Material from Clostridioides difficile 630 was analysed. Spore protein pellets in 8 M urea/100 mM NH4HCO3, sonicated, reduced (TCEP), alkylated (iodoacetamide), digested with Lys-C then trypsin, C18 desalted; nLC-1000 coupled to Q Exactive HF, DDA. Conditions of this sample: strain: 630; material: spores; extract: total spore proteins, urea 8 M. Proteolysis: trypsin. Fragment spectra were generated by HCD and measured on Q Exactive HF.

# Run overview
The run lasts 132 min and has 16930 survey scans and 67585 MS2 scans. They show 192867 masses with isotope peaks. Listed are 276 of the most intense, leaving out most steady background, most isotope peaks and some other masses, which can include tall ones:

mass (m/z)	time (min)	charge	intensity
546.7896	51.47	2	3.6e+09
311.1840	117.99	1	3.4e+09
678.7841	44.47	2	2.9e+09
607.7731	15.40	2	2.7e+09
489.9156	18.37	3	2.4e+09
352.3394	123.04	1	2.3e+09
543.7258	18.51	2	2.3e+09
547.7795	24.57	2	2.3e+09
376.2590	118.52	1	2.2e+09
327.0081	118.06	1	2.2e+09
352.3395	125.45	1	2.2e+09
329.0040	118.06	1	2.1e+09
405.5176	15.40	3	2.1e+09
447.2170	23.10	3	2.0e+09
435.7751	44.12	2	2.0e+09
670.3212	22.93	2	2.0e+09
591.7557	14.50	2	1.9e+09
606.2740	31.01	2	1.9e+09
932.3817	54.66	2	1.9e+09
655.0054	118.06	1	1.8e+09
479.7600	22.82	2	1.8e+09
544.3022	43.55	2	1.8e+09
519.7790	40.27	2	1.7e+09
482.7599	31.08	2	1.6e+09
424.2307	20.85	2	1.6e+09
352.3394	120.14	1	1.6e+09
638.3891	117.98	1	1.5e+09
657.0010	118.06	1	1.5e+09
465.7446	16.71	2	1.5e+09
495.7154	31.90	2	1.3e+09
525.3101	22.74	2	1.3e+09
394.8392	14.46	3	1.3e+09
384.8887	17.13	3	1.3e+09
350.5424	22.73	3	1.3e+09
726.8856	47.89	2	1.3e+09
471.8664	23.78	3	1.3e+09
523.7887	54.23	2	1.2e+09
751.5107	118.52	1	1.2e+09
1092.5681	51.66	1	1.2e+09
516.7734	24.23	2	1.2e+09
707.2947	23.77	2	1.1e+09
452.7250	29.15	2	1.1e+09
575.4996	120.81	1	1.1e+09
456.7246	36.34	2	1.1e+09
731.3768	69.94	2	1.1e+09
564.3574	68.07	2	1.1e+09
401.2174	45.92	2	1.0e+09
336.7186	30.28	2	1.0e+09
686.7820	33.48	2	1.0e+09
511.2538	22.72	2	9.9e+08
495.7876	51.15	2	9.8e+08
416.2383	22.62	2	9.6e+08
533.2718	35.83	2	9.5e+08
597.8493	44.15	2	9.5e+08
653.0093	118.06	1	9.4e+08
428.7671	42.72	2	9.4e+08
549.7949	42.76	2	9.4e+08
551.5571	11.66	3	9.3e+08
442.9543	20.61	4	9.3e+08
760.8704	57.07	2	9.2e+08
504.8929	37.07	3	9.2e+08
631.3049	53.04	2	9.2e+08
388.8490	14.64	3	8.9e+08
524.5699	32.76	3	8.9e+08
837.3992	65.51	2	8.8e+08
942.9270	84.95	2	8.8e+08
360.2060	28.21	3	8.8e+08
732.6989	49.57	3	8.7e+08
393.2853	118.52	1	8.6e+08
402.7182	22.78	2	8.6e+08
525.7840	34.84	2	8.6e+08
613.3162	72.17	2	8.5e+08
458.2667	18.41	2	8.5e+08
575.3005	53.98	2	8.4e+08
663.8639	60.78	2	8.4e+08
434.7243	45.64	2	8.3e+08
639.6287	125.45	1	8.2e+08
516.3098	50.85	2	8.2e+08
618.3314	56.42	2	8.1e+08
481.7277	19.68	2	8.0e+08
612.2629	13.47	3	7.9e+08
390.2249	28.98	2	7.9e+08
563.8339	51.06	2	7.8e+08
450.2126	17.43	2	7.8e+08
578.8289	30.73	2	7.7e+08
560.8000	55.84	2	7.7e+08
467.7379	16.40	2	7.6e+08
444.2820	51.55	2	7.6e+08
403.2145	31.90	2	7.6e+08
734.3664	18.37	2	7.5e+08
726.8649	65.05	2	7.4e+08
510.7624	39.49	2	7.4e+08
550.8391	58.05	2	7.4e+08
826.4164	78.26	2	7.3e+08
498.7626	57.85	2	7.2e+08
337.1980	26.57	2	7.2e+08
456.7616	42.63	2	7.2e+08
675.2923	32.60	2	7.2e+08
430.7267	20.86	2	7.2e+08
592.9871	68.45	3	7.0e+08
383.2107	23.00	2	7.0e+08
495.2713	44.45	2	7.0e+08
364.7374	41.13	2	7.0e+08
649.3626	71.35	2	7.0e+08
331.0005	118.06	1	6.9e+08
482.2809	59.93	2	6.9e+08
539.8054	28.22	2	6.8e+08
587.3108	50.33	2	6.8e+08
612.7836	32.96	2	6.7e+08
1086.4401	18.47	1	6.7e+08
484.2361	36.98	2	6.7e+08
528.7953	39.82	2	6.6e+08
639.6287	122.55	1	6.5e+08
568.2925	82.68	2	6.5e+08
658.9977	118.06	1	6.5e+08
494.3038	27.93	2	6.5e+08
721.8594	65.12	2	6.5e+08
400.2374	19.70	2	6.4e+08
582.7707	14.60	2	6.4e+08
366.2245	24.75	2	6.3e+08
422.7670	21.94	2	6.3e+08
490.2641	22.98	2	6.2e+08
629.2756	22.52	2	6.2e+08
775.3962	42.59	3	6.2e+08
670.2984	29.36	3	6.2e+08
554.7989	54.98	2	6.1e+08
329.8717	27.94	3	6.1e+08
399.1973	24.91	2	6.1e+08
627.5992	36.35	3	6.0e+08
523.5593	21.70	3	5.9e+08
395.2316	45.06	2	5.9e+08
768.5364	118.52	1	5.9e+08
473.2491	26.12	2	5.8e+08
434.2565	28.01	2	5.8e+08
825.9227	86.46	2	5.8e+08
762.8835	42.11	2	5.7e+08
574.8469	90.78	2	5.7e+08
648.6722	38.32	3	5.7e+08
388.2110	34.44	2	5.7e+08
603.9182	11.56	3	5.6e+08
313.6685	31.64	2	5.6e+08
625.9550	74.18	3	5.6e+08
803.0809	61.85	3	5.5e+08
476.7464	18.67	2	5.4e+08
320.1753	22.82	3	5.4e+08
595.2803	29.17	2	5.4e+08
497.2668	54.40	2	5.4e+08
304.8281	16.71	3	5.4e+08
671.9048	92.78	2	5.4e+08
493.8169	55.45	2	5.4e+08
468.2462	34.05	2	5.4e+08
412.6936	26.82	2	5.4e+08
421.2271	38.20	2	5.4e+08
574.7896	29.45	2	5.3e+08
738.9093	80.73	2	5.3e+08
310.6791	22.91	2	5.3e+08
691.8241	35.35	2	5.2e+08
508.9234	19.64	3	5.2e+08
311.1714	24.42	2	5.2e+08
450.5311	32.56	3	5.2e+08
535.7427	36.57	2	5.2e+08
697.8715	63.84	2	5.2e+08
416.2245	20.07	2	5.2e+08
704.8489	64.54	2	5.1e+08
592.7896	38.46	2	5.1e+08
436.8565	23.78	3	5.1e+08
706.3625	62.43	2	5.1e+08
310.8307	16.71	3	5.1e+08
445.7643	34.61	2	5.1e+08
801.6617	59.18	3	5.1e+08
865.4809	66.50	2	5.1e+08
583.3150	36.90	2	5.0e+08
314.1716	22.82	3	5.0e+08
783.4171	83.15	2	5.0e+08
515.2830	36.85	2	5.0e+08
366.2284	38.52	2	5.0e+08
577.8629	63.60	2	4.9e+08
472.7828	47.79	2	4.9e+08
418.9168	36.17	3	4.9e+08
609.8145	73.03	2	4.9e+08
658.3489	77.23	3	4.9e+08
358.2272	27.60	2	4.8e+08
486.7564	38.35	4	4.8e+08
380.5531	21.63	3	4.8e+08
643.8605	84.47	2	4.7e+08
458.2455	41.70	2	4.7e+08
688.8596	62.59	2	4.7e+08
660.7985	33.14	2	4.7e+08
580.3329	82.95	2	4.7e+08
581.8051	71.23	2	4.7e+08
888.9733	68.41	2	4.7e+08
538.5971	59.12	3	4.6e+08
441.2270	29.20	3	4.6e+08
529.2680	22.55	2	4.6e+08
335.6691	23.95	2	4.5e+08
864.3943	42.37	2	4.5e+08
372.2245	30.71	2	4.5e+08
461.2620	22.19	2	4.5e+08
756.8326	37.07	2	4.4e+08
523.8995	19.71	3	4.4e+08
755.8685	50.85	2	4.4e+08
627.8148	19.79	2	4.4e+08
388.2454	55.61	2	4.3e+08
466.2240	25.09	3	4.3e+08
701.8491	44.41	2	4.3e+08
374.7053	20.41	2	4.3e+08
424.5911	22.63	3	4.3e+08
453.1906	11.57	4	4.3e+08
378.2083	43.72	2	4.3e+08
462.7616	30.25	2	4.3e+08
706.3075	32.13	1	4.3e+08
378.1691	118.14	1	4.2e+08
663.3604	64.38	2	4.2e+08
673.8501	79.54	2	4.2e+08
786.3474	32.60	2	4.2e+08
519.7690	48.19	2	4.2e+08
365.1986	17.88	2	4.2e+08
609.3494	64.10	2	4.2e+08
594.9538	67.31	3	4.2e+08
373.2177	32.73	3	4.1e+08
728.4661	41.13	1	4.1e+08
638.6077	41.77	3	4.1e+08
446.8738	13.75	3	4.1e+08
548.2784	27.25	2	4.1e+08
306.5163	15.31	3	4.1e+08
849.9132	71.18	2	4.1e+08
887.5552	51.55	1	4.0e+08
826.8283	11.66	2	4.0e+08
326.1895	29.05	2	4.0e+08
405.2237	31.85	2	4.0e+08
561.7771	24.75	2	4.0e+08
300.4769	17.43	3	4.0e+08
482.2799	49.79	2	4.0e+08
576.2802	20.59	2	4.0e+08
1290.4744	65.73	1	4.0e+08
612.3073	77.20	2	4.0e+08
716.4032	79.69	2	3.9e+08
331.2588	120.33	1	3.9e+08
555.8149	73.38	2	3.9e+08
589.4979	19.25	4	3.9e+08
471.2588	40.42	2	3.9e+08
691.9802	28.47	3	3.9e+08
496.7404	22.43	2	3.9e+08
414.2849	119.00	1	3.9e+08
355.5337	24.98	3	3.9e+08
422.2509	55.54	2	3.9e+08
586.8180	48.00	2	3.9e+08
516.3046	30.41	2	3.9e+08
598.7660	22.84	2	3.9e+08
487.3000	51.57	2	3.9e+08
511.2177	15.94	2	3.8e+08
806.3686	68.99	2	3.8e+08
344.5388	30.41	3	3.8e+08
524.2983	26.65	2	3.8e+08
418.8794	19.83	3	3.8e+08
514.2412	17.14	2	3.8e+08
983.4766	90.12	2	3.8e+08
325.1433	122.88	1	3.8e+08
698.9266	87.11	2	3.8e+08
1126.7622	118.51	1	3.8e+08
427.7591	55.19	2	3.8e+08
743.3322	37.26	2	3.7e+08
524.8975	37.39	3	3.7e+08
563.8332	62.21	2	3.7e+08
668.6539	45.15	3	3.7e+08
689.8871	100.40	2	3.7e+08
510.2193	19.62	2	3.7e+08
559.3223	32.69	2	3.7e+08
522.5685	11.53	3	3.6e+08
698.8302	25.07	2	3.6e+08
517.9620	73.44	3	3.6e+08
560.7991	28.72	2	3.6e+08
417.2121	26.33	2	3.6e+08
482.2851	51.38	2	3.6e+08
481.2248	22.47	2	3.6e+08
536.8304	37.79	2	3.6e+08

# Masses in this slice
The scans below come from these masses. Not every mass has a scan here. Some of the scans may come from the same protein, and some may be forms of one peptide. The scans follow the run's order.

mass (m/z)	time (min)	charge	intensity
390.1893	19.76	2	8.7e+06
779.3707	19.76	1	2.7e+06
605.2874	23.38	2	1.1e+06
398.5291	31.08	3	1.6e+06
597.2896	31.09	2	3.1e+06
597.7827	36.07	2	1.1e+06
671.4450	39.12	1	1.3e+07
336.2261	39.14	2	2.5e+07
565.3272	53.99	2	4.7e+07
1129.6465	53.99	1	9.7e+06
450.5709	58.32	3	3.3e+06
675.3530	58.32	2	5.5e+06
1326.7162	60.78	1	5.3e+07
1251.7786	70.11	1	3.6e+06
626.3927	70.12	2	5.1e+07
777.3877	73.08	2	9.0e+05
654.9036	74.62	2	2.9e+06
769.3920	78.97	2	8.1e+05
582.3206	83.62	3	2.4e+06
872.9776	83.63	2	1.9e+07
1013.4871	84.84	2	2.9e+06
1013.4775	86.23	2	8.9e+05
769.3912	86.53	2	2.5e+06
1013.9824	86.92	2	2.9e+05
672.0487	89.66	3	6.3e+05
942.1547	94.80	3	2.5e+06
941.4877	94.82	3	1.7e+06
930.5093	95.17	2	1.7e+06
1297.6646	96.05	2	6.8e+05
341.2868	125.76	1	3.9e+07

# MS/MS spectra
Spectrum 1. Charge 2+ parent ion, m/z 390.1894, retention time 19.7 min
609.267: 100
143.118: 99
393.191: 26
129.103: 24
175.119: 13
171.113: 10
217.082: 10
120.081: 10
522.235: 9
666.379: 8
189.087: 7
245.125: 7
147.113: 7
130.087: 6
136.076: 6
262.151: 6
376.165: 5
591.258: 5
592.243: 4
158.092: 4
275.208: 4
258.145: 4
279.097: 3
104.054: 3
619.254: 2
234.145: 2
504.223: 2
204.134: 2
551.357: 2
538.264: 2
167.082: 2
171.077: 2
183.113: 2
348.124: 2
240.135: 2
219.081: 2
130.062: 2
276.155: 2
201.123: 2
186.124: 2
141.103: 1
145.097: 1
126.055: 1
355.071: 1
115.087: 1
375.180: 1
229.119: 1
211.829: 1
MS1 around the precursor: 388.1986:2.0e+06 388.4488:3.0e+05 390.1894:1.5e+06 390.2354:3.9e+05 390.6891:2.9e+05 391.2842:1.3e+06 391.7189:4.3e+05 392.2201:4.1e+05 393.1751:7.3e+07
Best match: GISEMSR [0.99]
From: Glycerol-3-phosphate dehydrogenase [NAD(P)+] (gpsA, Q182W5)
Peaks accounted for:
- 104.054: imm(M)
- 143.118: a2
- 158.092: y1-NH3
- 171.113: b2
- 175.119: y1
- 183.113: internal IS-H2O
- 189.087: internal SE-CO
- 201.123: internal IS
- 217.082: internal SE
- 219.081: internal MS
- 240.135: b3-H2O
- 245.125: y2-NH3
- 258.145: b3
- 262.151: y2
- 348.124: internal SEM
- 375.180: y3-H2O
- 376.165: y3-NH3
- 393.191: y3
- 504.223: y4-H2O
- 522.235: y4
- 591.258: y5-H2O
- 592.243: y5-NH3
- 609.267: y5

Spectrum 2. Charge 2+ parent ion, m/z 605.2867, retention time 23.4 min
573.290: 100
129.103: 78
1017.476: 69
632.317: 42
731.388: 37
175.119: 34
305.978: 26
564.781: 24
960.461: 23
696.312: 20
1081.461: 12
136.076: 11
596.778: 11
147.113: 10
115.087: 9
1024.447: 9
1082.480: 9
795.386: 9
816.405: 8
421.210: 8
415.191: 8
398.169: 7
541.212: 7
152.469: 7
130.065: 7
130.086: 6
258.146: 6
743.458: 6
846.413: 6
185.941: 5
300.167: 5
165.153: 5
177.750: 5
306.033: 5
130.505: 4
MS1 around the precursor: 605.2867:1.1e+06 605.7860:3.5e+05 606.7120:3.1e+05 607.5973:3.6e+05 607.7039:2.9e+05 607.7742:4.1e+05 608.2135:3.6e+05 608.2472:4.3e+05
Best match: KGNDVSM[+15.9949]WTR [0.98]
From: Glycerol-3-phosphate dehydrogenase [NAD(P)+] (gpsA, Q182W5)
Peaks accounted for:
- 175.119: y1
- 300.167: b3
- 398.169: b4-NH3
- 415.191: b4
- 573.290: precursor-CH4SO^2
- 596.778: precursor-NH3^2
- 632.317: y5-CH4SO
- 696.312: y5
- 795.386: y6
- 846.413: y7-CH4SO
- 1017.476: y9-CH4SO
- 1024.447: y8
- 1081.461: y9

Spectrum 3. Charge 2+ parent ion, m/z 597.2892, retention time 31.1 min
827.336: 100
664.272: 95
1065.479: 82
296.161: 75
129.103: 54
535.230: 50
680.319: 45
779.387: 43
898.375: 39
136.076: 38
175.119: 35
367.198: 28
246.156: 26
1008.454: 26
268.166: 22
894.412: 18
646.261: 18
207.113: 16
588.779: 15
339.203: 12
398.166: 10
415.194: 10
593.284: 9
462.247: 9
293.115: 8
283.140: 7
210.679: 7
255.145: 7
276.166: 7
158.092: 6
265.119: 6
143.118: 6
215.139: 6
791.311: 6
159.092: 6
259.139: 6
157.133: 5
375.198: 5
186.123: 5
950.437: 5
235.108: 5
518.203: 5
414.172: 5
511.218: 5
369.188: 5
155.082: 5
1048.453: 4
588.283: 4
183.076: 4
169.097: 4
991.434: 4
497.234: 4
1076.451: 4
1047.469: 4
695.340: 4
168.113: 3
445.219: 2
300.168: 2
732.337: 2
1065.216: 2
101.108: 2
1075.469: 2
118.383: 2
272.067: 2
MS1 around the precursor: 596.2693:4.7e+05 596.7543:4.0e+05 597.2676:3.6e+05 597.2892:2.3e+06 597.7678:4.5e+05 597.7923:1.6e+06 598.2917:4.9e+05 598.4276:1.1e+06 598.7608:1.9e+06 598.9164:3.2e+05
Against scan 2, the neutral mass is about 15.99 Da lighter. The peaks in common include that scan's b3, b4 and y1. Shifted by that mass: that scan's y5 to 680.319, y6 to 779.387, y8 to 1008.454, y9 to 1065.479.
Best match: KGNDVSMWTR [0.99]
From: Glycerol-3-phosphate dehydrogenase [NAD(P)+] (gpsA, Q182W5)
Peaks accounted for:
- 101.108: a1
- 158.092: y1-NH3
- 159.092: imm(W)
- 168.113: b2-H2O
- 169.097: b2-NH3
- 175.119: y1
- 186.123: b2
- 259.139: y2-NH3
- 276.166: y2
- 283.140: b3-NH3
- 300.168: b3
- 398.166: b4-NH3
- 415.194: b4
- 445.219: y3-NH3
- 462.247: y3
- 497.234: b5-NH3
- 588.283: precursor-H2O^2
- 588.779: precursor-NH3^2
- 593.284: y4
- 680.319: y5
- 732.337: b7
- 779.387: y6
- 894.412: y7
- 991.434: y8-NH3
- 1008.454: y8
- 1047.469: y9-H2O
- 1048.453: y9-NH3
- 1065.479: y9

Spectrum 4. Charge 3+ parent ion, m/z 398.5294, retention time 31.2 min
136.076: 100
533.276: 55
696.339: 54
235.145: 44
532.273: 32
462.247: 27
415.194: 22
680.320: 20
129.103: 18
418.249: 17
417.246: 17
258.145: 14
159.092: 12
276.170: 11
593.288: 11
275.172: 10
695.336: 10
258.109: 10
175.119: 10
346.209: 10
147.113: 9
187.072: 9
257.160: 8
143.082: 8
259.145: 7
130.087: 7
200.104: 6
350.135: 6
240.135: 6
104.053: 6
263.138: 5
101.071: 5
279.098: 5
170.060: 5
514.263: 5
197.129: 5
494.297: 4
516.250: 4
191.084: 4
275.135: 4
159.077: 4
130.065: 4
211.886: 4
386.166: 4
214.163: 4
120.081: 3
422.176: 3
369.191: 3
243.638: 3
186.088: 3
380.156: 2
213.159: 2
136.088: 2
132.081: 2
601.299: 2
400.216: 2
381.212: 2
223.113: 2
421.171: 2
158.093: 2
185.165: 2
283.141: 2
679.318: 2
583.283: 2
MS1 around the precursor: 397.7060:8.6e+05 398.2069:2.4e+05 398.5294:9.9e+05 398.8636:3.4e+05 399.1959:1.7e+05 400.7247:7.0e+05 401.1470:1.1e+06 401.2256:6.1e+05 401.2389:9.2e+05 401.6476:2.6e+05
The same neutral mass as scan 3, at another charge and at about the same time. Recurring here: scan 3's b4, y1, y2, y3, y4 and y5.
Best match: KGNDVSMWTR [0.99]
From: Glycerol-3-phosphate dehydrogenase [NAD(P)+] (gpsA, Q182W5)
Peaks accounted for:
- 104.053: imm(M)
- 158.093: y1-NH3
- 159.092: imm(W)
- 175.119: y1
- 223.113: y3-NH3^2
- 276.170: y2
- 283.141: b3-NH3
- 386.166: internal GNDV
- 415.194: b4
- 462.247: y3
- 514.263: b5
- 583.283: b6-H2O
- 593.288: y4
- 601.299: b6
- 680.320: y5

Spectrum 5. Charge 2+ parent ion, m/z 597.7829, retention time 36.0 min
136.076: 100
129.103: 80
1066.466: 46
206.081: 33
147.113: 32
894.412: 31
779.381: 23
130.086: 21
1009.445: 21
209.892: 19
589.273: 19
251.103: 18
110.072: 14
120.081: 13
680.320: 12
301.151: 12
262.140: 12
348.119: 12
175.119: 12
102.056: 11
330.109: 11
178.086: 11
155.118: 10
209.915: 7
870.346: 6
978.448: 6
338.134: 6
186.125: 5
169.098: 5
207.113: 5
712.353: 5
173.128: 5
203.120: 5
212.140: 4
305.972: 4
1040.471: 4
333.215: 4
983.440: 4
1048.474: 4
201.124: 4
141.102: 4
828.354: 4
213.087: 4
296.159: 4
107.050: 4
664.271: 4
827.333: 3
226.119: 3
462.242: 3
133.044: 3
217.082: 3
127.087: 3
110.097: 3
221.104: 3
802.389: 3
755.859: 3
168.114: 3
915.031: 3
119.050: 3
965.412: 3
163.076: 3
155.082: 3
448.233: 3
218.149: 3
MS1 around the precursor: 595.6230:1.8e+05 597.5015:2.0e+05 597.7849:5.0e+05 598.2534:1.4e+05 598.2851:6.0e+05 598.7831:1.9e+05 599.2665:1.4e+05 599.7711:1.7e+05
Against scan 4, the neutral mass is about 0.98 Da heavier. Shared peaks include that scan's y1, y3 and y5.
Best match: KGN[+0.9840]DVSMWTR [0.99]
From: Glycerol-3-phosphate dehydrogenase [NAD(P)+] (gpsA, Q182W5)
Peaks accounted for:
- 168.114: b2-H2O
- 169.098: b2-NH3
- 175.119: y1
- 186.125: b2
- 301.151: b3
- 462.242: y3
- 589.273: precursor-NH3^2
- 680.320: y5
- 779.381: y6
- 894.412: y7
- 1009.445: y8
- 1066.466: y9

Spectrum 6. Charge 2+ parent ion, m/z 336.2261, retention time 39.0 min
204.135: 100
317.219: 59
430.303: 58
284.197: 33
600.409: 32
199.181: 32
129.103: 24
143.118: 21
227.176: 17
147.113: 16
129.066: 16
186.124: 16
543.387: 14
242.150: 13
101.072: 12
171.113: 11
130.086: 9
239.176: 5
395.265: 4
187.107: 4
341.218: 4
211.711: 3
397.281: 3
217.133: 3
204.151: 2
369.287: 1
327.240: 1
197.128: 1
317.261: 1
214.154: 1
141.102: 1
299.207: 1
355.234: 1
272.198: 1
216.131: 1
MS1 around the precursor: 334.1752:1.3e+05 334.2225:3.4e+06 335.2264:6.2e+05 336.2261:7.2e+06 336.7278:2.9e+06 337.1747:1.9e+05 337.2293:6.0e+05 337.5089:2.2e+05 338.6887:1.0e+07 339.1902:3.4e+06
Best match: AGILIGK [0.99]
From: Glycerol-3-phosphate dehydrogenase [NAD(P)+] (gpsA, Q182W5)
Peaks accounted for:
- 101.072: a2
- 129.066: b2
- 129.103: y1-H2O
- 130.086: y1-NH3
- 143.118: internal GI-CO
- 147.113: y1
- 171.113: internal GI
- 186.124: y2-H2O
- 187.107: y2-NH3
- 199.181: internal IL-CO
- 204.135: y2
- 214.154: a3
- 227.176: internal IL
- 242.150: b3
- 272.198: y5^2
- 284.197: internal GIL
- 299.207: y3-H2O
- 317.219: y3
- 327.240: a4
- 355.234: b4
- 397.281: internal GILI
- 430.303: y4
- 543.387: y5
- 600.409: y6

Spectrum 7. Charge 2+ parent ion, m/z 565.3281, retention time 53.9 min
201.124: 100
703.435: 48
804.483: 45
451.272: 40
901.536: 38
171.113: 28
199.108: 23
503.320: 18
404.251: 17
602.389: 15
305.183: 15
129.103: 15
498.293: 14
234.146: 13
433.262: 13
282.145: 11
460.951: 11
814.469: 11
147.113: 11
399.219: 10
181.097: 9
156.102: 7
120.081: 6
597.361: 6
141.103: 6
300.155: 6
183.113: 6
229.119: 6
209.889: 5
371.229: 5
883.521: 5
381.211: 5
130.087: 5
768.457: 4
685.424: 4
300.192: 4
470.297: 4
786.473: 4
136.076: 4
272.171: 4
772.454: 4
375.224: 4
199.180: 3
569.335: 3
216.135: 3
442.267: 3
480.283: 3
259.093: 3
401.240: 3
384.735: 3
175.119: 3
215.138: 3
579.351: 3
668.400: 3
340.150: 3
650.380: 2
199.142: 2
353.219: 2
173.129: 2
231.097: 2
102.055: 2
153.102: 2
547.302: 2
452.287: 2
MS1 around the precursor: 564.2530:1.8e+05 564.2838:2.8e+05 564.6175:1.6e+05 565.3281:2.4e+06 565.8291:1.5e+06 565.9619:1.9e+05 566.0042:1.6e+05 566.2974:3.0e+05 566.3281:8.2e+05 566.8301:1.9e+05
Best match: DIPTTVVVASK [0.99]
From: Glycerol-3-phosphate dehydrogenase [NAD(P)+] (gpsA, Q182W5)
Peaks accounted for:
- 129.103: y1-H2O
- 130.087: y1-NH3
- 147.113: y1
- 171.113: internal VA
- 181.097: internal PT-H2O
- 199.108: internal PT
- 201.124: a2
- 216.135: y2-H2O
- 229.119: b2
- 234.146: y2
- 282.145: internal PTT-H2O
- 300.155: internal PTT
- 300.192: internal TVV
- 305.183: y3
- 401.240: internal TTVV
- 404.251: y4
- 442.267: y9-H2O^2
- 451.272: y9^2
- 498.293: internal PTTVV
- 503.320: y5
- 597.361: internal PTTVVV
- 602.389: y6
- 685.424: y7-H2O
- 703.435: y7
- 786.473: y8-H2O
- 804.483: y8
- 883.521: y9-H2O
- 901.536: y9

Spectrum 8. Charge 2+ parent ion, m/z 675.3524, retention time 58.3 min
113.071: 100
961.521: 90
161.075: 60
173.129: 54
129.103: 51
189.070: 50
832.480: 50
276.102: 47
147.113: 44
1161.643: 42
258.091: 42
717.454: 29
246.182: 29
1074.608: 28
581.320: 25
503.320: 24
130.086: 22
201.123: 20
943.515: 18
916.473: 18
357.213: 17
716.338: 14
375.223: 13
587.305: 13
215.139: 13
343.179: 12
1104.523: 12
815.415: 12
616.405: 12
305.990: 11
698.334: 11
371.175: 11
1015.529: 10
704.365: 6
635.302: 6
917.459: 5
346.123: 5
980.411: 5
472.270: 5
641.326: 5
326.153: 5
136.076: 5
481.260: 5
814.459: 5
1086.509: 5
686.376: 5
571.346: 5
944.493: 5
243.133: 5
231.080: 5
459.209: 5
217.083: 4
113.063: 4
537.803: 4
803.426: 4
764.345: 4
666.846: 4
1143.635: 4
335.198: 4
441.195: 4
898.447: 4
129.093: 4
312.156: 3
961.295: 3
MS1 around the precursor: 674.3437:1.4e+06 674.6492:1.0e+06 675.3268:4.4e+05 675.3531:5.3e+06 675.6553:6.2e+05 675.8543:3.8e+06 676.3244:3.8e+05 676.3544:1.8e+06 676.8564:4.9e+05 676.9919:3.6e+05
Best match: GMSLEDTLKEVK [0.99]
From: Glycerol-3-phosphate dehydrogenase [NAD(P)+] (gpsA, Q182W5)
Peaks accounted for:
- 129.103: y1-H2O
- 130.086: y1-NH3
- 147.113: y1
- 161.075: a2
- 173.129: internal SL-CO
- 189.070: b2
- 201.123: internal SL
- 215.139: internal TL
- 217.083: internal DT
- 243.133: internal LE
- 246.182: y2
- 258.091: b3-H2O
- 276.102: b3
- 346.123: internal EDT
- 357.213: y3-H2O
- 371.175: b4-H2O
- 375.223: y3
- 459.209: internal LEDT
- 481.260: y8^2
- 503.320: y4
- 537.803: y9^2
- 581.320: y10^2
- 616.405: y5
- 666.846: precursor-NH3^2
- 717.454: y6
- 832.480: y7
- 943.515: y8-H2O
- 944.493: y8-NH3
- 961.521: y8
- 1074.608: y9
- 1086.509: b10-H2O
- 1104.523: b10
- 1143.635: y10-H2O
- 1161.643: y10

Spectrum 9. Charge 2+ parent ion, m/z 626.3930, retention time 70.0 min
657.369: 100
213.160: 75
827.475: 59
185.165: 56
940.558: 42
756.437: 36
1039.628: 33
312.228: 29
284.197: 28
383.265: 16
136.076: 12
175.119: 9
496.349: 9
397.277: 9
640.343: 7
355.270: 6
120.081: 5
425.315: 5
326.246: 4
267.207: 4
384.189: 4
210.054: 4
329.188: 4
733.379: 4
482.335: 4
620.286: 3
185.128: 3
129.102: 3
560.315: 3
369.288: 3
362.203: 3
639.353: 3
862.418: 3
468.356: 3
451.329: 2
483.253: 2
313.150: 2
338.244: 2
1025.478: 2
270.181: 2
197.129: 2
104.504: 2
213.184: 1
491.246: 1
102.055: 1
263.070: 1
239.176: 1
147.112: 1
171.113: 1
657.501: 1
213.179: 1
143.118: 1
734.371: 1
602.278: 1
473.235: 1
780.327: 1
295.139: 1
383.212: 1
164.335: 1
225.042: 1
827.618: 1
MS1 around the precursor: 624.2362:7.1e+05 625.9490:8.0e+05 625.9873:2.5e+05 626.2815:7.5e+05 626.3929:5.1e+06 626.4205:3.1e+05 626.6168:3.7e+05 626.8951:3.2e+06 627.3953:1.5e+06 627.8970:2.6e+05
Best match: VIVLAVPSQAVR [0.99]
From: Glycerol-3-phosphate dehydrogenase [NAD(P)+] (gpsA, Q182W5)
Peaks accounted for:
- 143.118: internal AV-CO
- 171.113: internal AV
- 175.119: y1
- 185.128: internal LA
- 185.165: a2
- 197.129: internal VP
- 213.160: b2
- 284.197: internal VLA
- 295.139: internal PSQ-H2O
- 312.228: b3
- 313.150: internal PSQ
- 326.246: internal IVL
- 329.188: y6^2
- 383.265: internal VLAV
- 384.189: internal PSQA
- 425.315: b4
- 468.356: a5
- 483.253: internal PSQAV
- 496.349: b5
- 560.315: y5
- 639.353: y6-H2O
- 640.343: y6-NH3
- 657.369: y6
- 756.437: y7
- 827.475: y8
- 940.558: y9
- 1039.628: y10

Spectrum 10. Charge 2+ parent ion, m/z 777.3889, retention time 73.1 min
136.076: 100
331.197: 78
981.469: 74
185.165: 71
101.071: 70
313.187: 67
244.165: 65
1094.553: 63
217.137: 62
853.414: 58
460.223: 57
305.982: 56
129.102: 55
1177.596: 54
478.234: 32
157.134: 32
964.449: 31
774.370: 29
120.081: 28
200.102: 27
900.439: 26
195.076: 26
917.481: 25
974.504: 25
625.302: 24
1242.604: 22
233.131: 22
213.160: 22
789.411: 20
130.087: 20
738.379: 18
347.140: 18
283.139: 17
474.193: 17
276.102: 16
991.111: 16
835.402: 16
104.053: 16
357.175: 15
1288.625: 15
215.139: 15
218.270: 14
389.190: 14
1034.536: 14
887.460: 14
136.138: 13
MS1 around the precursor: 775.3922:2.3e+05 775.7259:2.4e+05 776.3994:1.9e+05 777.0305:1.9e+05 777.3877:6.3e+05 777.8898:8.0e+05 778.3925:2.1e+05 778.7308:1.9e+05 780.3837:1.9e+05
Best match: IAQM[+15.9949]IQDLFM[+15.9949]SPK [0.99]
From: Glycerol-3-phosphate dehydrogenase [NAD(P)+] (gpsA, Q182W5)
Peaks accounted for:
- 101.071: imm(Q)
- 104.053: imm(M)
- 120.081: imm(F)
- 129.102: y1-H2O
- 130.087: y1-NH3
- 157.134: a2
- 200.102: internal AQ
- 244.165: y2
- 276.102: internal QM[+15.9949]
- 313.187: b3
- 331.197: y3
- 347.140: internal AQM[+15.9949]
- 357.175: internal IQD
- 460.223: b4
- 478.234: y4
- 625.302: y5
- 738.379: y6
- 789.411: y7-CH4SO
- 835.402: y7-H2O
- 853.414: y7
- 964.449: y8-NH3
- 981.469: y8
- 1094.553: y9
- 1177.596: y10-CH4SO

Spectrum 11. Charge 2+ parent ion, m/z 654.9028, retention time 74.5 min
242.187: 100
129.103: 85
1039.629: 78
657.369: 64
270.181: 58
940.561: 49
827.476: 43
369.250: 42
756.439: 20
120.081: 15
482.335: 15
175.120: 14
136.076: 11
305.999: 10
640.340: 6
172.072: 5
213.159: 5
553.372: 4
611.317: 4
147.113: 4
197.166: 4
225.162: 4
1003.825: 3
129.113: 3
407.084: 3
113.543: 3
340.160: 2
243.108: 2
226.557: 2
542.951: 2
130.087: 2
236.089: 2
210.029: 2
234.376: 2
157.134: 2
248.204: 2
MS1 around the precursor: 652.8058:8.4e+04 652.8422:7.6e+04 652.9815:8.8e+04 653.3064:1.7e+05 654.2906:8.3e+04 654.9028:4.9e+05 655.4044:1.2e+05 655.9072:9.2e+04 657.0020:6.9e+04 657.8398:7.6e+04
Compared with scan 9, the neutral mass is about 57.02 Da heavier. Shared peaks include scan 9's y1, y6, y7, y8, y9 and y10. Moved by the same mass: that scan's b2 to 270.181, b3 to 369.250, b4 to 482.335, b5 to 553.372.
Best match: [+57.0215]-VIVLAVPSQAVR [0.70]
From: Glycerol-3-phosphate dehydrogenase [NAD(P)+] (gpsA, Q182W5), if the peptide is right
Peaks accounted for:
- 129.103: a1
- 129.113: imm(R)
- 175.120: y1
- 213.159: internal IV
- 242.187: a2
- 270.181: b2
- 369.250: b3
- 482.335: b4
- 553.372: b5
- 640.340: y6-NH3
- 657.369: y6
- 756.439: y7
- 827.476: y8
- 940.561: y9
- 1039.629: y10

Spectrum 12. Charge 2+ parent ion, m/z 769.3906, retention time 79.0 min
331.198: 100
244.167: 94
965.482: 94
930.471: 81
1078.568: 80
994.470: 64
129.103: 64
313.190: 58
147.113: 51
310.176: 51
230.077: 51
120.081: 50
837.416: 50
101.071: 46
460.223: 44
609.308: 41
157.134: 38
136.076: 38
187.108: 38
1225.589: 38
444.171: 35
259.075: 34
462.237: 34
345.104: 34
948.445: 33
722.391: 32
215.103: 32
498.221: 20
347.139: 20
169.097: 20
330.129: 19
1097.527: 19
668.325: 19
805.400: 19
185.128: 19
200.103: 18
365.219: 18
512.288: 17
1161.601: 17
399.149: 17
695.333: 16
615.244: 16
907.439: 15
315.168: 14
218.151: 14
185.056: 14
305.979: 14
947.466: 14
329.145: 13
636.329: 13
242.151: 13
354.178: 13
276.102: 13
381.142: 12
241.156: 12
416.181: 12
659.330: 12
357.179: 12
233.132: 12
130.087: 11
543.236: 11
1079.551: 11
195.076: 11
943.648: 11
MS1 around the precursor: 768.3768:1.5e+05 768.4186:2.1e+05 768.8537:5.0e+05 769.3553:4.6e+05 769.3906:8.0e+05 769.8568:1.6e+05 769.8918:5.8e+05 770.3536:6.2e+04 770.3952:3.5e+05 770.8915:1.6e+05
Against scan 10, this peptide measures about 16.00 Da lighter. Recurring here: that scan's b3, b4, y2 and y3. Shifted by that mass: that scan's y4 to 462.237, y5 to 609.308, y6 to 722.391, y7 to 837.416, y8 to 965.482.
Best match: IAQM[+15.9949]IQDLFMSPK [0.99]
From: Glycerol-3-phosphate dehydrogenase [NAD(P)+] (gpsA, Q182W5)
Peaks accounted for:
- 101.071: imm(Q)
- 120.081: imm(F)
- 129.103: y1-H2O
- 130.087: y1-NH3
- 147.113: y1
- 157.134: a2
- 185.128: b2
- 200.103: internal AQ
- 242.151: internal IQ
- 244.167: y2
- 276.102: internal QM[+15.9949]
- 313.190: b3
- 331.198: y3
- 347.139: internal AQM[+15.9949]
- 357.179: internal IQD
- 460.223: b4
- 462.237: y4
- 609.308: y5
- 668.325: y11-H2O^2
- 722.391: y6
- 837.416: y7
- 947.466: y8-H2O
- 948.445: y8-NH3
- 965.482: y8
- 1078.568: y9
- 1161.601: y10-CH4SO
- 1225.589: y10

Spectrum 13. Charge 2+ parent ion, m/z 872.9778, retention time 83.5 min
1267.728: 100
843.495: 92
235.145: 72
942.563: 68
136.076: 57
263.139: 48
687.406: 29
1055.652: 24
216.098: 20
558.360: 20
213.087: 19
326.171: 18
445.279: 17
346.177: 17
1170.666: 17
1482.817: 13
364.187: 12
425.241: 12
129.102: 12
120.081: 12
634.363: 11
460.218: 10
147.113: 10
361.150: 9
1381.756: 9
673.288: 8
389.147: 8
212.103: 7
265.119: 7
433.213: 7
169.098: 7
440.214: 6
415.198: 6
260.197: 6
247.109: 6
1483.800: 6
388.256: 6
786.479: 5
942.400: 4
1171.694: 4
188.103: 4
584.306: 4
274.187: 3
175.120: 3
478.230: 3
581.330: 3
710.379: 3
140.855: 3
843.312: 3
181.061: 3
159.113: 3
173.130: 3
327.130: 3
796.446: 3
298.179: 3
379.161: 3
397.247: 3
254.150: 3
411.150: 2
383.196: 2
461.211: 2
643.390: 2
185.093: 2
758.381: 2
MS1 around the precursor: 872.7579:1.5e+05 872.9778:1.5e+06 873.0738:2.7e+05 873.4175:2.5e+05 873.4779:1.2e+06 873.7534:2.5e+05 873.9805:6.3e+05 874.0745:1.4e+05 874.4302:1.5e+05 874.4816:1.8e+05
Best match: VYTNPDIVGVELGGALK [0.99]
From: Glycerol-3-phosphate dehydrogenase [NAD(P)+] (gpsA, Q182W5)
Peaks accounted for:
- 129.102: y1-H2O
- 136.076: imm(Y)
- 147.113: y1
- 185.093: internal PD-CO
- 188.103: internal TN-CO
- 212.103: internal NP
- 213.087: internal PD
- 216.098: internal TN
- 235.145: a2
- 247.109: internal YT-H2O
- 260.197: y2
- 263.139: b2
- 265.119: internal YT
- 326.171: internal PDI
- 327.130: internal NPD
- 346.177: b3-H2O
- 361.150: internal YTN-H2O
- 364.187: b3
- 379.161: internal YTN
- 388.256: y4
- 425.241: internal PDIV
- 440.214: internal NPDI
- 445.279: y5
- 460.218: b4-H2O
- 478.230: b4
- 558.360: y6
- 581.330: internal PDIVGV
- 634.363: y13^2
- 673.288: b6-NH3
- 687.406: y7
- 786.479: y8
- 843.495: y9
- 942.563: y10
- 1055.652: y11
- 1170.666: y12
- 1267.728: y13
- 1482.817: y15

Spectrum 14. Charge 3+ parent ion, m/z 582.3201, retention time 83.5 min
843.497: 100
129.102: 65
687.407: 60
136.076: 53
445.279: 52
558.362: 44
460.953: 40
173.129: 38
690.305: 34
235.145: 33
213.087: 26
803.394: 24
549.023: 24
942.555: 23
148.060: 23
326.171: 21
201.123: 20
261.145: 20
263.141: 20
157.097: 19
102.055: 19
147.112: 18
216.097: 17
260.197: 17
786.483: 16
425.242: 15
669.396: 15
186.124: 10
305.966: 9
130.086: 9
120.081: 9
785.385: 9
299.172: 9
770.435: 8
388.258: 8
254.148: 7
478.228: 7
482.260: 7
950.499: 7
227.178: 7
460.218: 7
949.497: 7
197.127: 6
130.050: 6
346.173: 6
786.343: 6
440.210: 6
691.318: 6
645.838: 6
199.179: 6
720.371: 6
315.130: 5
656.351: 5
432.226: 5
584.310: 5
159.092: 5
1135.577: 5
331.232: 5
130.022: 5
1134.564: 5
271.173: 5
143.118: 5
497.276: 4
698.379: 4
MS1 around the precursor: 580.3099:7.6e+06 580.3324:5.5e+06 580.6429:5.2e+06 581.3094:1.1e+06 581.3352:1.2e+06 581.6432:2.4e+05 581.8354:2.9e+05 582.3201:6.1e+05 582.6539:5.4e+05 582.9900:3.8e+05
Same neutral mass as scan 13, in a different charge state and at about the same time. The peaks in common include that scan's y2, y4, y5, y6, y7, y8, y9 and y10.
Best match: VYTNPDIVGVELGGALK [0.99]
From: Glycerol-3-phosphate dehydrogenase [NAD(P)+] (gpsA, Q182W5)
Peaks accounted for:
- 102.055: imm(E)
- 129.102: y1-H2O
- 130.086: y1-NH3
- 136.076: imm(Y)
- 147.112: y1
- 157.097: internal VG
- 213.087: internal PD
- 216.097: internal TN
- 235.145: a2
- 260.197: y2
- 263.141: b2
- 271.173: y6-NH3^2
- 299.172: internal LGGA
- 326.171: internal PDI
- 331.232: y3
- 346.173: b3-H2O
- 388.258: y4
- 425.242: internal PDIV
- 445.279: y5
- 460.218: b4-H2O
- 478.228: b4
- 482.260: internal PDIVG
- 558.362: y6
- 669.396: y7-H2O
- 687.407: y7
- 690.305: b6
- 785.385: b7-H2O
- 786.483: y8
- 803.394: b7
- 843.497: y9
- 942.555: y10

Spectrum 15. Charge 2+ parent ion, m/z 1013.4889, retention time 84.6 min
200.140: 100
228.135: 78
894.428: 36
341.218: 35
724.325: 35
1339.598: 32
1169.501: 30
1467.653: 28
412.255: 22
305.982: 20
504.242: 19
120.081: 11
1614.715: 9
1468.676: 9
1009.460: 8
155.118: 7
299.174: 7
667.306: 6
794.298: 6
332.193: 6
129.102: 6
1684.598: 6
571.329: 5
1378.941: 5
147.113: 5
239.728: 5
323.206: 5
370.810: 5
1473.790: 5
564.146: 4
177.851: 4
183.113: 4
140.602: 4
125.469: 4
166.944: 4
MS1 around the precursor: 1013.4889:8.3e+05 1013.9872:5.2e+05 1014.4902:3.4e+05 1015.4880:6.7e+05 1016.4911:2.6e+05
Best match: NIIAFGAGIC[+57.0215]DGLGYGDNAK [0.99]
From: Glycerol-3-phosphate dehydrogenase [NAD(P)+] (gpsA, Q182W5)
Peaks accounted for:
- 120.081: imm(F)
- 129.102: y1-H2O
- 147.113: y1
- 200.140: a2
- 228.135: b2
- 299.174: internal GAGI
- 323.206: b3-H2O
- 332.193: y3
- 341.218: b3
- 412.255: b4
- 504.242: y5
- 667.306: y6
- 724.325: y7
- 894.428: y9
- 1009.460: y10
- 1339.598: y13
- 1467.653: y15
- 1614.715: y16

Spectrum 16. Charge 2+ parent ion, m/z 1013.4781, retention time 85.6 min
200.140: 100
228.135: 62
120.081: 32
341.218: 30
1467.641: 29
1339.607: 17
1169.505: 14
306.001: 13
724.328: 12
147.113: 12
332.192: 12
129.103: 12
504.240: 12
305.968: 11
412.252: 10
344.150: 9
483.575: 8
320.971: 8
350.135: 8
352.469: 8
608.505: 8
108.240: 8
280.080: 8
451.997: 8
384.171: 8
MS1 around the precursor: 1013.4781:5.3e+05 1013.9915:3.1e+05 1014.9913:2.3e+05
The same precursor as scan 15. Recurring here: that scan's b3, b4, y1, y3, y5, y7, y13 and y15.
Best match: NIIAFGAGIC[+57.0215]DGLGYGDNAK [0.90]
From: Glycerol-3-phosphate dehydrogenase [NAD(P)+] (gpsA, Q182W5)
Peaks accounted for:
- 120.081: imm(F)
- 129.103: y1-H2O
- 147.113: y1
- 200.140: a2
- 228.135: b2
- 332.192: y3
- 341.218: b3
- 412.252: b4
- 504.240: y5
- 724.328: y7
- 1169.505: y11
- 1339.607: y13
- 1467.641: y15

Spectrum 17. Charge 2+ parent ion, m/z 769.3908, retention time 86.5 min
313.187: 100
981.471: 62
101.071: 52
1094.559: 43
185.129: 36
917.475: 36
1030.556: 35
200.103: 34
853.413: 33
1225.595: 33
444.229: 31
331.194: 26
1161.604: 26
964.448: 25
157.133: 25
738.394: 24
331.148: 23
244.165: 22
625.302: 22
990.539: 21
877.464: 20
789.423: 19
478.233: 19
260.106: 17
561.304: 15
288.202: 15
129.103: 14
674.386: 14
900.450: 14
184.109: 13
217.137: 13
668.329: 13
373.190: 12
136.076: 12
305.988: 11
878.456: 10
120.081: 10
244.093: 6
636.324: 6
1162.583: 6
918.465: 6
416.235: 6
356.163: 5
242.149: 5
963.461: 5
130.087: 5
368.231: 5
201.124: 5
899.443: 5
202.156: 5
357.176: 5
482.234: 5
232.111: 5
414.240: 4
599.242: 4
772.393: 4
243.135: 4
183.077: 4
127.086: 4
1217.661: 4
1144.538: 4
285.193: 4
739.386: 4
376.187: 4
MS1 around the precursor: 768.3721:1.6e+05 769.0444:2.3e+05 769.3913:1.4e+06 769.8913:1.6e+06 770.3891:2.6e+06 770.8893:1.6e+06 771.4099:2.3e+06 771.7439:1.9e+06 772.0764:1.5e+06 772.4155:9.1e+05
The same precursor as scan 12, but 8 min later. A modification may sit on another residue here, which would move the fragments between the two sites. Shared peaks include scan 12's b2, b3, y2, y3 and y10.
Best match: IAQMIQDLFM[+15.9949]SPK [0.99]
From: Glycerol-3-phosphate dehydrogenase [NAD(P)+] (gpsA, Q182W5)
Peaks accounted for:
- 101.071: imm(Q)
- 120.081: imm(F)
- 129.103: y1-H2O
- 130.087: y1-NH3
- 157.133: a2
- 185.129: b2
- 200.103: internal AQ
- 232.111: internal QM-CO
- 242.149: internal IQ
- 244.093: internal QD
- 244.165: y2
- 260.106: internal QM
- 285.193: a3
- 313.187: b3
- 331.194: y3
- 357.176: internal IQD
- 373.190: internal QMI
- 376.187: internal DLF
- 416.235: a4
- 444.229: b4
- 478.233: y4
- 482.234: y8-H2O^2
- 561.304: y5-CH4SO
- 625.302: y5
- 668.329: y11-H2O^2
- 674.386: y6-CH4SO
- 853.413: y7
- 917.475: y8-CH4SO
- 963.461: y8-H2O
- 964.448: y8-NH3
- 981.471: y8
- 1030.556: y9-CH4SO
- 1094.559: y9
- 1161.604: y10-CH4SO
- 1225.595: y10

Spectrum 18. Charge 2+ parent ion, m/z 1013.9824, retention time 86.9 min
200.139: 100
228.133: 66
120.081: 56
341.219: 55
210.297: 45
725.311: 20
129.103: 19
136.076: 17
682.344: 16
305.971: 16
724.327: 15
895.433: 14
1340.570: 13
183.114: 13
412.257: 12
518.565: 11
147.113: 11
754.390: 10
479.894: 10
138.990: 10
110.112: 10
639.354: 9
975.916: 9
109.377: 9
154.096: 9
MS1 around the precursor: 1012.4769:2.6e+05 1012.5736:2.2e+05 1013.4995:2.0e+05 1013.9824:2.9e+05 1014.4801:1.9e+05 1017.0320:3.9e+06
Compared with scan 15, this peptide measures about 0.99 Da heavier. The peaks in common include scan 15's b2, b3, b4 and y1. Shifted by that mass: scan 15's y7 to 725.311, y13 to 1340.570.
Best match: NIIAFGAGIC[+57.0215]DGLGYGDN[+0.9840]AK [0.70]
From: Glycerol-3-phosphate dehydrogenase [NAD(P)+] (gpsA, Q182W5), if the peptide is right
Peaks accounted for:
- 120.081: imm(F)
- 129.103: y1-H2O
- 136.076: imm(Y)
- 147.113: y1
- 200.139: a2
- 228.133: b2
- 341.219: b3
- 412.257: b4
- 725.311: y7
- 1340.570: y13

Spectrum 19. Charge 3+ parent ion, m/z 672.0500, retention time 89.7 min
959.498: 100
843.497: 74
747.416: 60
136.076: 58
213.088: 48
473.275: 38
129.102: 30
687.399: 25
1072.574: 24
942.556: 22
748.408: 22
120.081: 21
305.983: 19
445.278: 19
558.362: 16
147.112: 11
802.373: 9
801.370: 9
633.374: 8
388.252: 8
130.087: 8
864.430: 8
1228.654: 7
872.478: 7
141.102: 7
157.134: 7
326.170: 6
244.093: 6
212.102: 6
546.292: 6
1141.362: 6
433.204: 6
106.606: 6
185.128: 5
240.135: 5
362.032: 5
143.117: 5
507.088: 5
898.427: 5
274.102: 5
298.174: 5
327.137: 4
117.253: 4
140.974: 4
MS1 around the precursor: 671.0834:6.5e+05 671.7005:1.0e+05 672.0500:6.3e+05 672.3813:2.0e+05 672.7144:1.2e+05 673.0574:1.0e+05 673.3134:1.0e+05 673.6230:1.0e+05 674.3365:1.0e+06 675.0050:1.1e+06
Compared with scan 13, the neutral mass is about 269.19 Da heavier. Shared peaks include scan 13's y1, y4, y5, y6, y7, y9 and y10. Moved by the same mass: that scan's b3 to 633.374 (b5 here), b4 to 747.416 (b6 here).
Best match: LRVYTNPDIVGVELGGALK [0.99]
From: Glycerol-3-phosphate dehydrogenase [NAD(P)+] (gpsA, Q182W5)
Peaks accounted for:
- 129.102: y1-H2O
- 130.087: y1-NH3
- 136.076: imm(Y)
- 147.112: y1
- 157.134: internal AL-CO
- 185.128: internal AL
- 212.102: internal NP
- 213.088: internal PD
- 326.170: internal PDI
- 388.252: y4
- 445.278: y5
- 558.362: y6
- 633.374: b5
- 687.399: y7
- 747.416: b6
- 843.497: y9
- 942.556: y10
- 959.498: b8
- 1072.574: b9
- 1228.654: b11

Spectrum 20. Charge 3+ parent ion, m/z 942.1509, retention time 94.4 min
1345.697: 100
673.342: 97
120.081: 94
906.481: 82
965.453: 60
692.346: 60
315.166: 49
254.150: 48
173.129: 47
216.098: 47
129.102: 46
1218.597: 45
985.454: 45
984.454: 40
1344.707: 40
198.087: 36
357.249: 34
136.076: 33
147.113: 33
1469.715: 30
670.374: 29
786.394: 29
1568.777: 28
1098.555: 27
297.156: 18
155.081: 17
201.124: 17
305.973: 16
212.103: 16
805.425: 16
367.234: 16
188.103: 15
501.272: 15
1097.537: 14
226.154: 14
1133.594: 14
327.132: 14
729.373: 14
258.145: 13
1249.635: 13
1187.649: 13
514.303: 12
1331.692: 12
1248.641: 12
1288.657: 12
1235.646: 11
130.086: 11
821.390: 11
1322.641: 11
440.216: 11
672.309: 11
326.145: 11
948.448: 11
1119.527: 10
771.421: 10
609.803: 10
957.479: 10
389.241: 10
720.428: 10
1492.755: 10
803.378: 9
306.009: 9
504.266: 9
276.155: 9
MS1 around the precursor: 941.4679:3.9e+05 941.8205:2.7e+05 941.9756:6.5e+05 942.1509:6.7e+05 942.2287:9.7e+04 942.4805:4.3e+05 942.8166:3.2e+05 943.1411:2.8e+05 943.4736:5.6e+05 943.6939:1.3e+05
Best match: TKENTDYLPGVLFPN[+0.9840]NITISTDIEK via the M+1 peak [0.85]; or TKENTDYLPGVLFPNN[+0.9840]ITISTDIEK via the M+1 peak [0.05]
From: Glycerol-3-phosphate dehydrogenase [NAD(P)+] (gpsA, Q182W5)
Peaks accounted for (top candidate):
- 120.081: imm(F)
- 129.102: y1-H2O
- 130.086: y1-NH3
- 136.076: imm(Y)
- 147.113: y1
- 155.081: internal PG
- 173.129: internal IS-CO
- 188.103: internal NT-CO
- 198.087: internal NT-H2O
- 201.124: internal IS
- 216.098: internal NT
- 254.150: internal PGV
- 258.145: y2-H2O
- 276.155: y2
- 327.132: internal PN[+0.9840]N
- 367.234: internal LPGV
- 389.241: y3
- 440.216: internal PN[+0.9840]NI
- 501.272: y9-H2O^2
- 504.266: y4
- 514.303: internal PGVLF
- 609.803: b11^2
- 673.342: y12^2
- 692.346: y6
- 805.425: y7
- 906.481: y8
- 948.448: b8-NH3
- 965.453: b8
- 1119.527: b10
- 1133.594: y10
- 1218.597: b11
- 1248.641: y11
- 1249.635: y11+i
- 1288.657: y23-H2O^2
- 1331.692: b12
- 1345.697: y12
- 1492.755: y13

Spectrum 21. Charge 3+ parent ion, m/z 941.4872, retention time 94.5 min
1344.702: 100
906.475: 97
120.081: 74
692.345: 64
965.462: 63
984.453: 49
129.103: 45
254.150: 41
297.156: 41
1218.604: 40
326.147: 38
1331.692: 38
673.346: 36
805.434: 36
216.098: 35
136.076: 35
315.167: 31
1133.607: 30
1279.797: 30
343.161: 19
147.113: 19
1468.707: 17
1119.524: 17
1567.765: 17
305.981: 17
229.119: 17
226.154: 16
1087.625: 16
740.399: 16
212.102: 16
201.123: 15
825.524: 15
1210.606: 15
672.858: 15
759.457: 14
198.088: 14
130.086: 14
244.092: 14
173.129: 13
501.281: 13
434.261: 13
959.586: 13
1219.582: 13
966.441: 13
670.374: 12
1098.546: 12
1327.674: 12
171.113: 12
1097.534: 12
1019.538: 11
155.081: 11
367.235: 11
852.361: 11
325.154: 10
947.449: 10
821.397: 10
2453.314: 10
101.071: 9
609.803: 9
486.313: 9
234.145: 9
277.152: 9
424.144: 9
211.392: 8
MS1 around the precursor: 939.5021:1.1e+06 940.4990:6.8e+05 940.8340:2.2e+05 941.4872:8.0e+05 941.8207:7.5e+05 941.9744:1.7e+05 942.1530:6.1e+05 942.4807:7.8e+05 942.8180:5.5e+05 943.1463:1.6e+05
Best match: TKENTDYLPGVLFPNNITISTDIEK [0.90]
From: Glycerol-3-phosphate dehydrogenase [NAD(P)+] (gpsA, Q182W5)
Peaks accounted for:
- 120.081: imm(F)
- 129.103: y1-H2O
- 130.086: y1-NH3
- 136.076: imm(Y)
- 147.113: y1
- 155.081: internal PG
- 173.129: internal IS-CO
- 201.123: internal IS
- 212.102: internal PN
- 229.119: internal DI
- 244.092: internal EN
- 254.150: internal PGV
- 326.147: internal PNN
- 367.235: internal LPGV
- 501.281: y9-H2O^2
- 609.803: b11^2
- 672.858: y12^2
- 692.345: y6
- 805.434: y7
- 852.361: b7
- 906.475: y8
- 947.449: b8-H2O
- 965.462: b8
- 1119.524: b10
- 1133.607: y10
- 1218.604: b11
- 1327.674: y12-NH3
- 1331.692: b12
- 1344.702: y12
Further peaks fit a co-eluting peptide: NTVVEELLYEEESLSK, charge 2, m/z 941.47; its peaks: b2 216.098, y2 234.145, b3 315.167, y4 434.261, y8 984.453, y9 1097.534, y12 1468.707

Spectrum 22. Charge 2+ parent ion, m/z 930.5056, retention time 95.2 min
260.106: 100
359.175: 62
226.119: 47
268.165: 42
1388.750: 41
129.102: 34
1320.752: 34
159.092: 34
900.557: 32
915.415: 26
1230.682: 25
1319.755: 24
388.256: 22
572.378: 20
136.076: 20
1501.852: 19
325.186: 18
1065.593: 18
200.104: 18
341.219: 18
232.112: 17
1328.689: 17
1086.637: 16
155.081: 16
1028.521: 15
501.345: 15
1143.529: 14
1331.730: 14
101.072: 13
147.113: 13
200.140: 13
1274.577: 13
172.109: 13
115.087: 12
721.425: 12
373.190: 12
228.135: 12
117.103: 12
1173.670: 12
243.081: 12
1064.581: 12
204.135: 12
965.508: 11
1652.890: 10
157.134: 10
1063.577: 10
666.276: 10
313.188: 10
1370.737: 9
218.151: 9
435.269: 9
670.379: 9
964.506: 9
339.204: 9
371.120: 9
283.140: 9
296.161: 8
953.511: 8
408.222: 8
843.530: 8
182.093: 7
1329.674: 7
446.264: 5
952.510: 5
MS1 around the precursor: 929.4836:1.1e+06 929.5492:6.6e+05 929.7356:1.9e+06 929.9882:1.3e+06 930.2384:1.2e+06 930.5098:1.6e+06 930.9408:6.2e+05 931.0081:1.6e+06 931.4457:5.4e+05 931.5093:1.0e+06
Best match: VC[+57.0215]VLGTGSWGSALALGLAK [0.99]
From: Glycerol-3-phosphate dehydrogenase [NAD(P)+] (gpsA, Q182W5)
Peaks accounted for:
- 129.102: y1-H2O
- 147.113: y1
- 159.092: imm(W)
- 200.140: y2-H2O
- 218.151: y2
- 232.112: a2
- 260.106: b2
- 359.175: b3
- 373.190: internal C[+57.0215]VL
- 388.256: y4
- 501.345: y5
- 572.378: y6
- 843.530: y9
- 900.557: y10
- 1086.637: y11
- 1173.670: y12
- 1230.682: y13
- 1331.730: y14
- 1370.737: y15-H2O
- 1388.750: y15
- 1501.852: y16
Further peaks fit a co-eluting peptide: QAIDGDTAQVGPQIAEKLDIPQVTYVQDFKIEGK, charge 4, m/z 929.49; its peaks: b2 200.104, y2 204.135, b3 313.188, y4 446.264, y6 721.425, y8 964.506, y9 1063.577

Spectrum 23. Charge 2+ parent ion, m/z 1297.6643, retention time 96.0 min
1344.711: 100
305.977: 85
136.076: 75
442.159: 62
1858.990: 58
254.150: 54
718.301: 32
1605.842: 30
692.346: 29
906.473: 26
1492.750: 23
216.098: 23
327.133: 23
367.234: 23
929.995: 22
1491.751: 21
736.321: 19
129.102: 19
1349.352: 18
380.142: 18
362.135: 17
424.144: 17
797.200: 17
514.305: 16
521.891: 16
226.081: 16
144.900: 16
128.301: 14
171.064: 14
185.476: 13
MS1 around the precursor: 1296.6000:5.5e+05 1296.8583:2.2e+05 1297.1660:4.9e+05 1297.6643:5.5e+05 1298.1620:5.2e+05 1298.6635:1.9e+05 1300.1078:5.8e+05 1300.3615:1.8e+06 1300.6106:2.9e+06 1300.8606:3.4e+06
Best match: ENTDYLPGVLFPN[+0.9840]NITISTDIEK [0.30]; or ENTDYLPGVLFPNN[+0.9840]ITISTDIEK [0.25]
From: Glycerol-3-phosphate dehydrogenase [NAD(P)+] (gpsA, Q182W5), if the peptide is right
Peaks accounted for (top candidate):
- 129.102: y1-H2O
- 136.076: imm(Y)
- 216.098: a2
- 226.081: b2-H2O
- 254.150: internal PGV
- 327.133: b3-H2O
- 367.234: internal LPGV
- 442.159: b4-H2O
- 514.305: internal PGVLF
- 692.346: y6
- 718.301: b6-H2O
- 736.321: b6
- 906.473: y8
- 929.995: y17^2
- 1492.750: y13
- 1605.842: y14
- 1858.990: y17

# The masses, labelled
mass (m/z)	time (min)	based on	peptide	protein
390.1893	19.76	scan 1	GISEMSR	gpsA
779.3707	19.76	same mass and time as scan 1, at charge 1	GISEMSR	gpsA
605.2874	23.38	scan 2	KGNDVSM[+15.9949]WTR	gpsA
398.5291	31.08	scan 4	KGNDVSMWTR	gpsA
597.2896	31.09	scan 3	KGNDVSMWTR	gpsA
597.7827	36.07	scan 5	KGN[+0.9840]DVSMWTR	gpsA
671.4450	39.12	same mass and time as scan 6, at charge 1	AGILIGK	gpsA
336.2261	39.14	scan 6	AGILIGK	gpsA
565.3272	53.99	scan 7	DIPTTVVVASK	gpsA
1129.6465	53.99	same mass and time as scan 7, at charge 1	DIPTTVVVASK	gpsA
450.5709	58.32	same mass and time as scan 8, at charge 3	GMSLEDTLKEVK	gpsA
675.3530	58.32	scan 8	GMSLEDTLKEVK	gpsA
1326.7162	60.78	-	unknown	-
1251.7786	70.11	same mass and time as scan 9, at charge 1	VIVLAVPSQAVR	gpsA
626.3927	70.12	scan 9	VIVLAVPSQAVR	gpsA
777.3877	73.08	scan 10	IAQM[+15.9949]IQDLFM[+15.9949]SPK	gpsA
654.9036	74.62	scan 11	[+57.0215]-VIVLAVPSQAVR (uncertain)	gpsA, if the peptide is right
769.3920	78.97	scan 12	IAQM[+15.9949]IQDLFMSPK	gpsA
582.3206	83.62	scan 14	VYTNPDIVGVELGGALK	gpsA
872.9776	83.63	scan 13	VYTNPDIVGVELGGALK	gpsA
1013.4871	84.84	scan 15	NIIAFGAGIC[+57.0215]DGLGYGDNAK	gpsA
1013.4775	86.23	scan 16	NIIAFGAGIC[+57.0215]DGLGYGDNAK	gpsA
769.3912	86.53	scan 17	IAQMIQDLFM[+15.9949]SPK	gpsA
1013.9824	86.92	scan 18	NIIAFGAGIC[+57.0215]DGLGYGDN[+0.9840]AK (uncertain)	gpsA, if the peptide is right
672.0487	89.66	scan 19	LRVYTNPDIVGVELGGALK	gpsA
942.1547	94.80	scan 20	TKENTDYLPGVLFPN[+0.9840]NITISTDIEK via the M+1 peak	gpsA
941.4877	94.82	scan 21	TKENTDYLPGVLFPNNITISTDIEK	gpsA
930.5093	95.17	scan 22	VC[+57.0215]VLGTGSWGSALALGLAK	gpsA
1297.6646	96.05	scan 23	ENTDYLPGVLFPN[+0.9840]NITISTDIEK (only a guess)	gpsA, if the peptide is right
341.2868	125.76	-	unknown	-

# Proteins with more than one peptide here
- Scans 1, 2, 3, 4, 5, 6, 7, 8, 9, 10, 12, 13, 14, 15, 16, 17, 19, 20, 21 and 22: 12 peptides of Glycerol-3-phosphate dehydrogenase [NAD(P)+] (gpsA, Q182W5). These scans cover residues 8-36, 47-71, 78-89, 148-158, 162-213, 220-226 and 261-279 of its 343 residues. Scans 11, 18 and 23 may belong here too.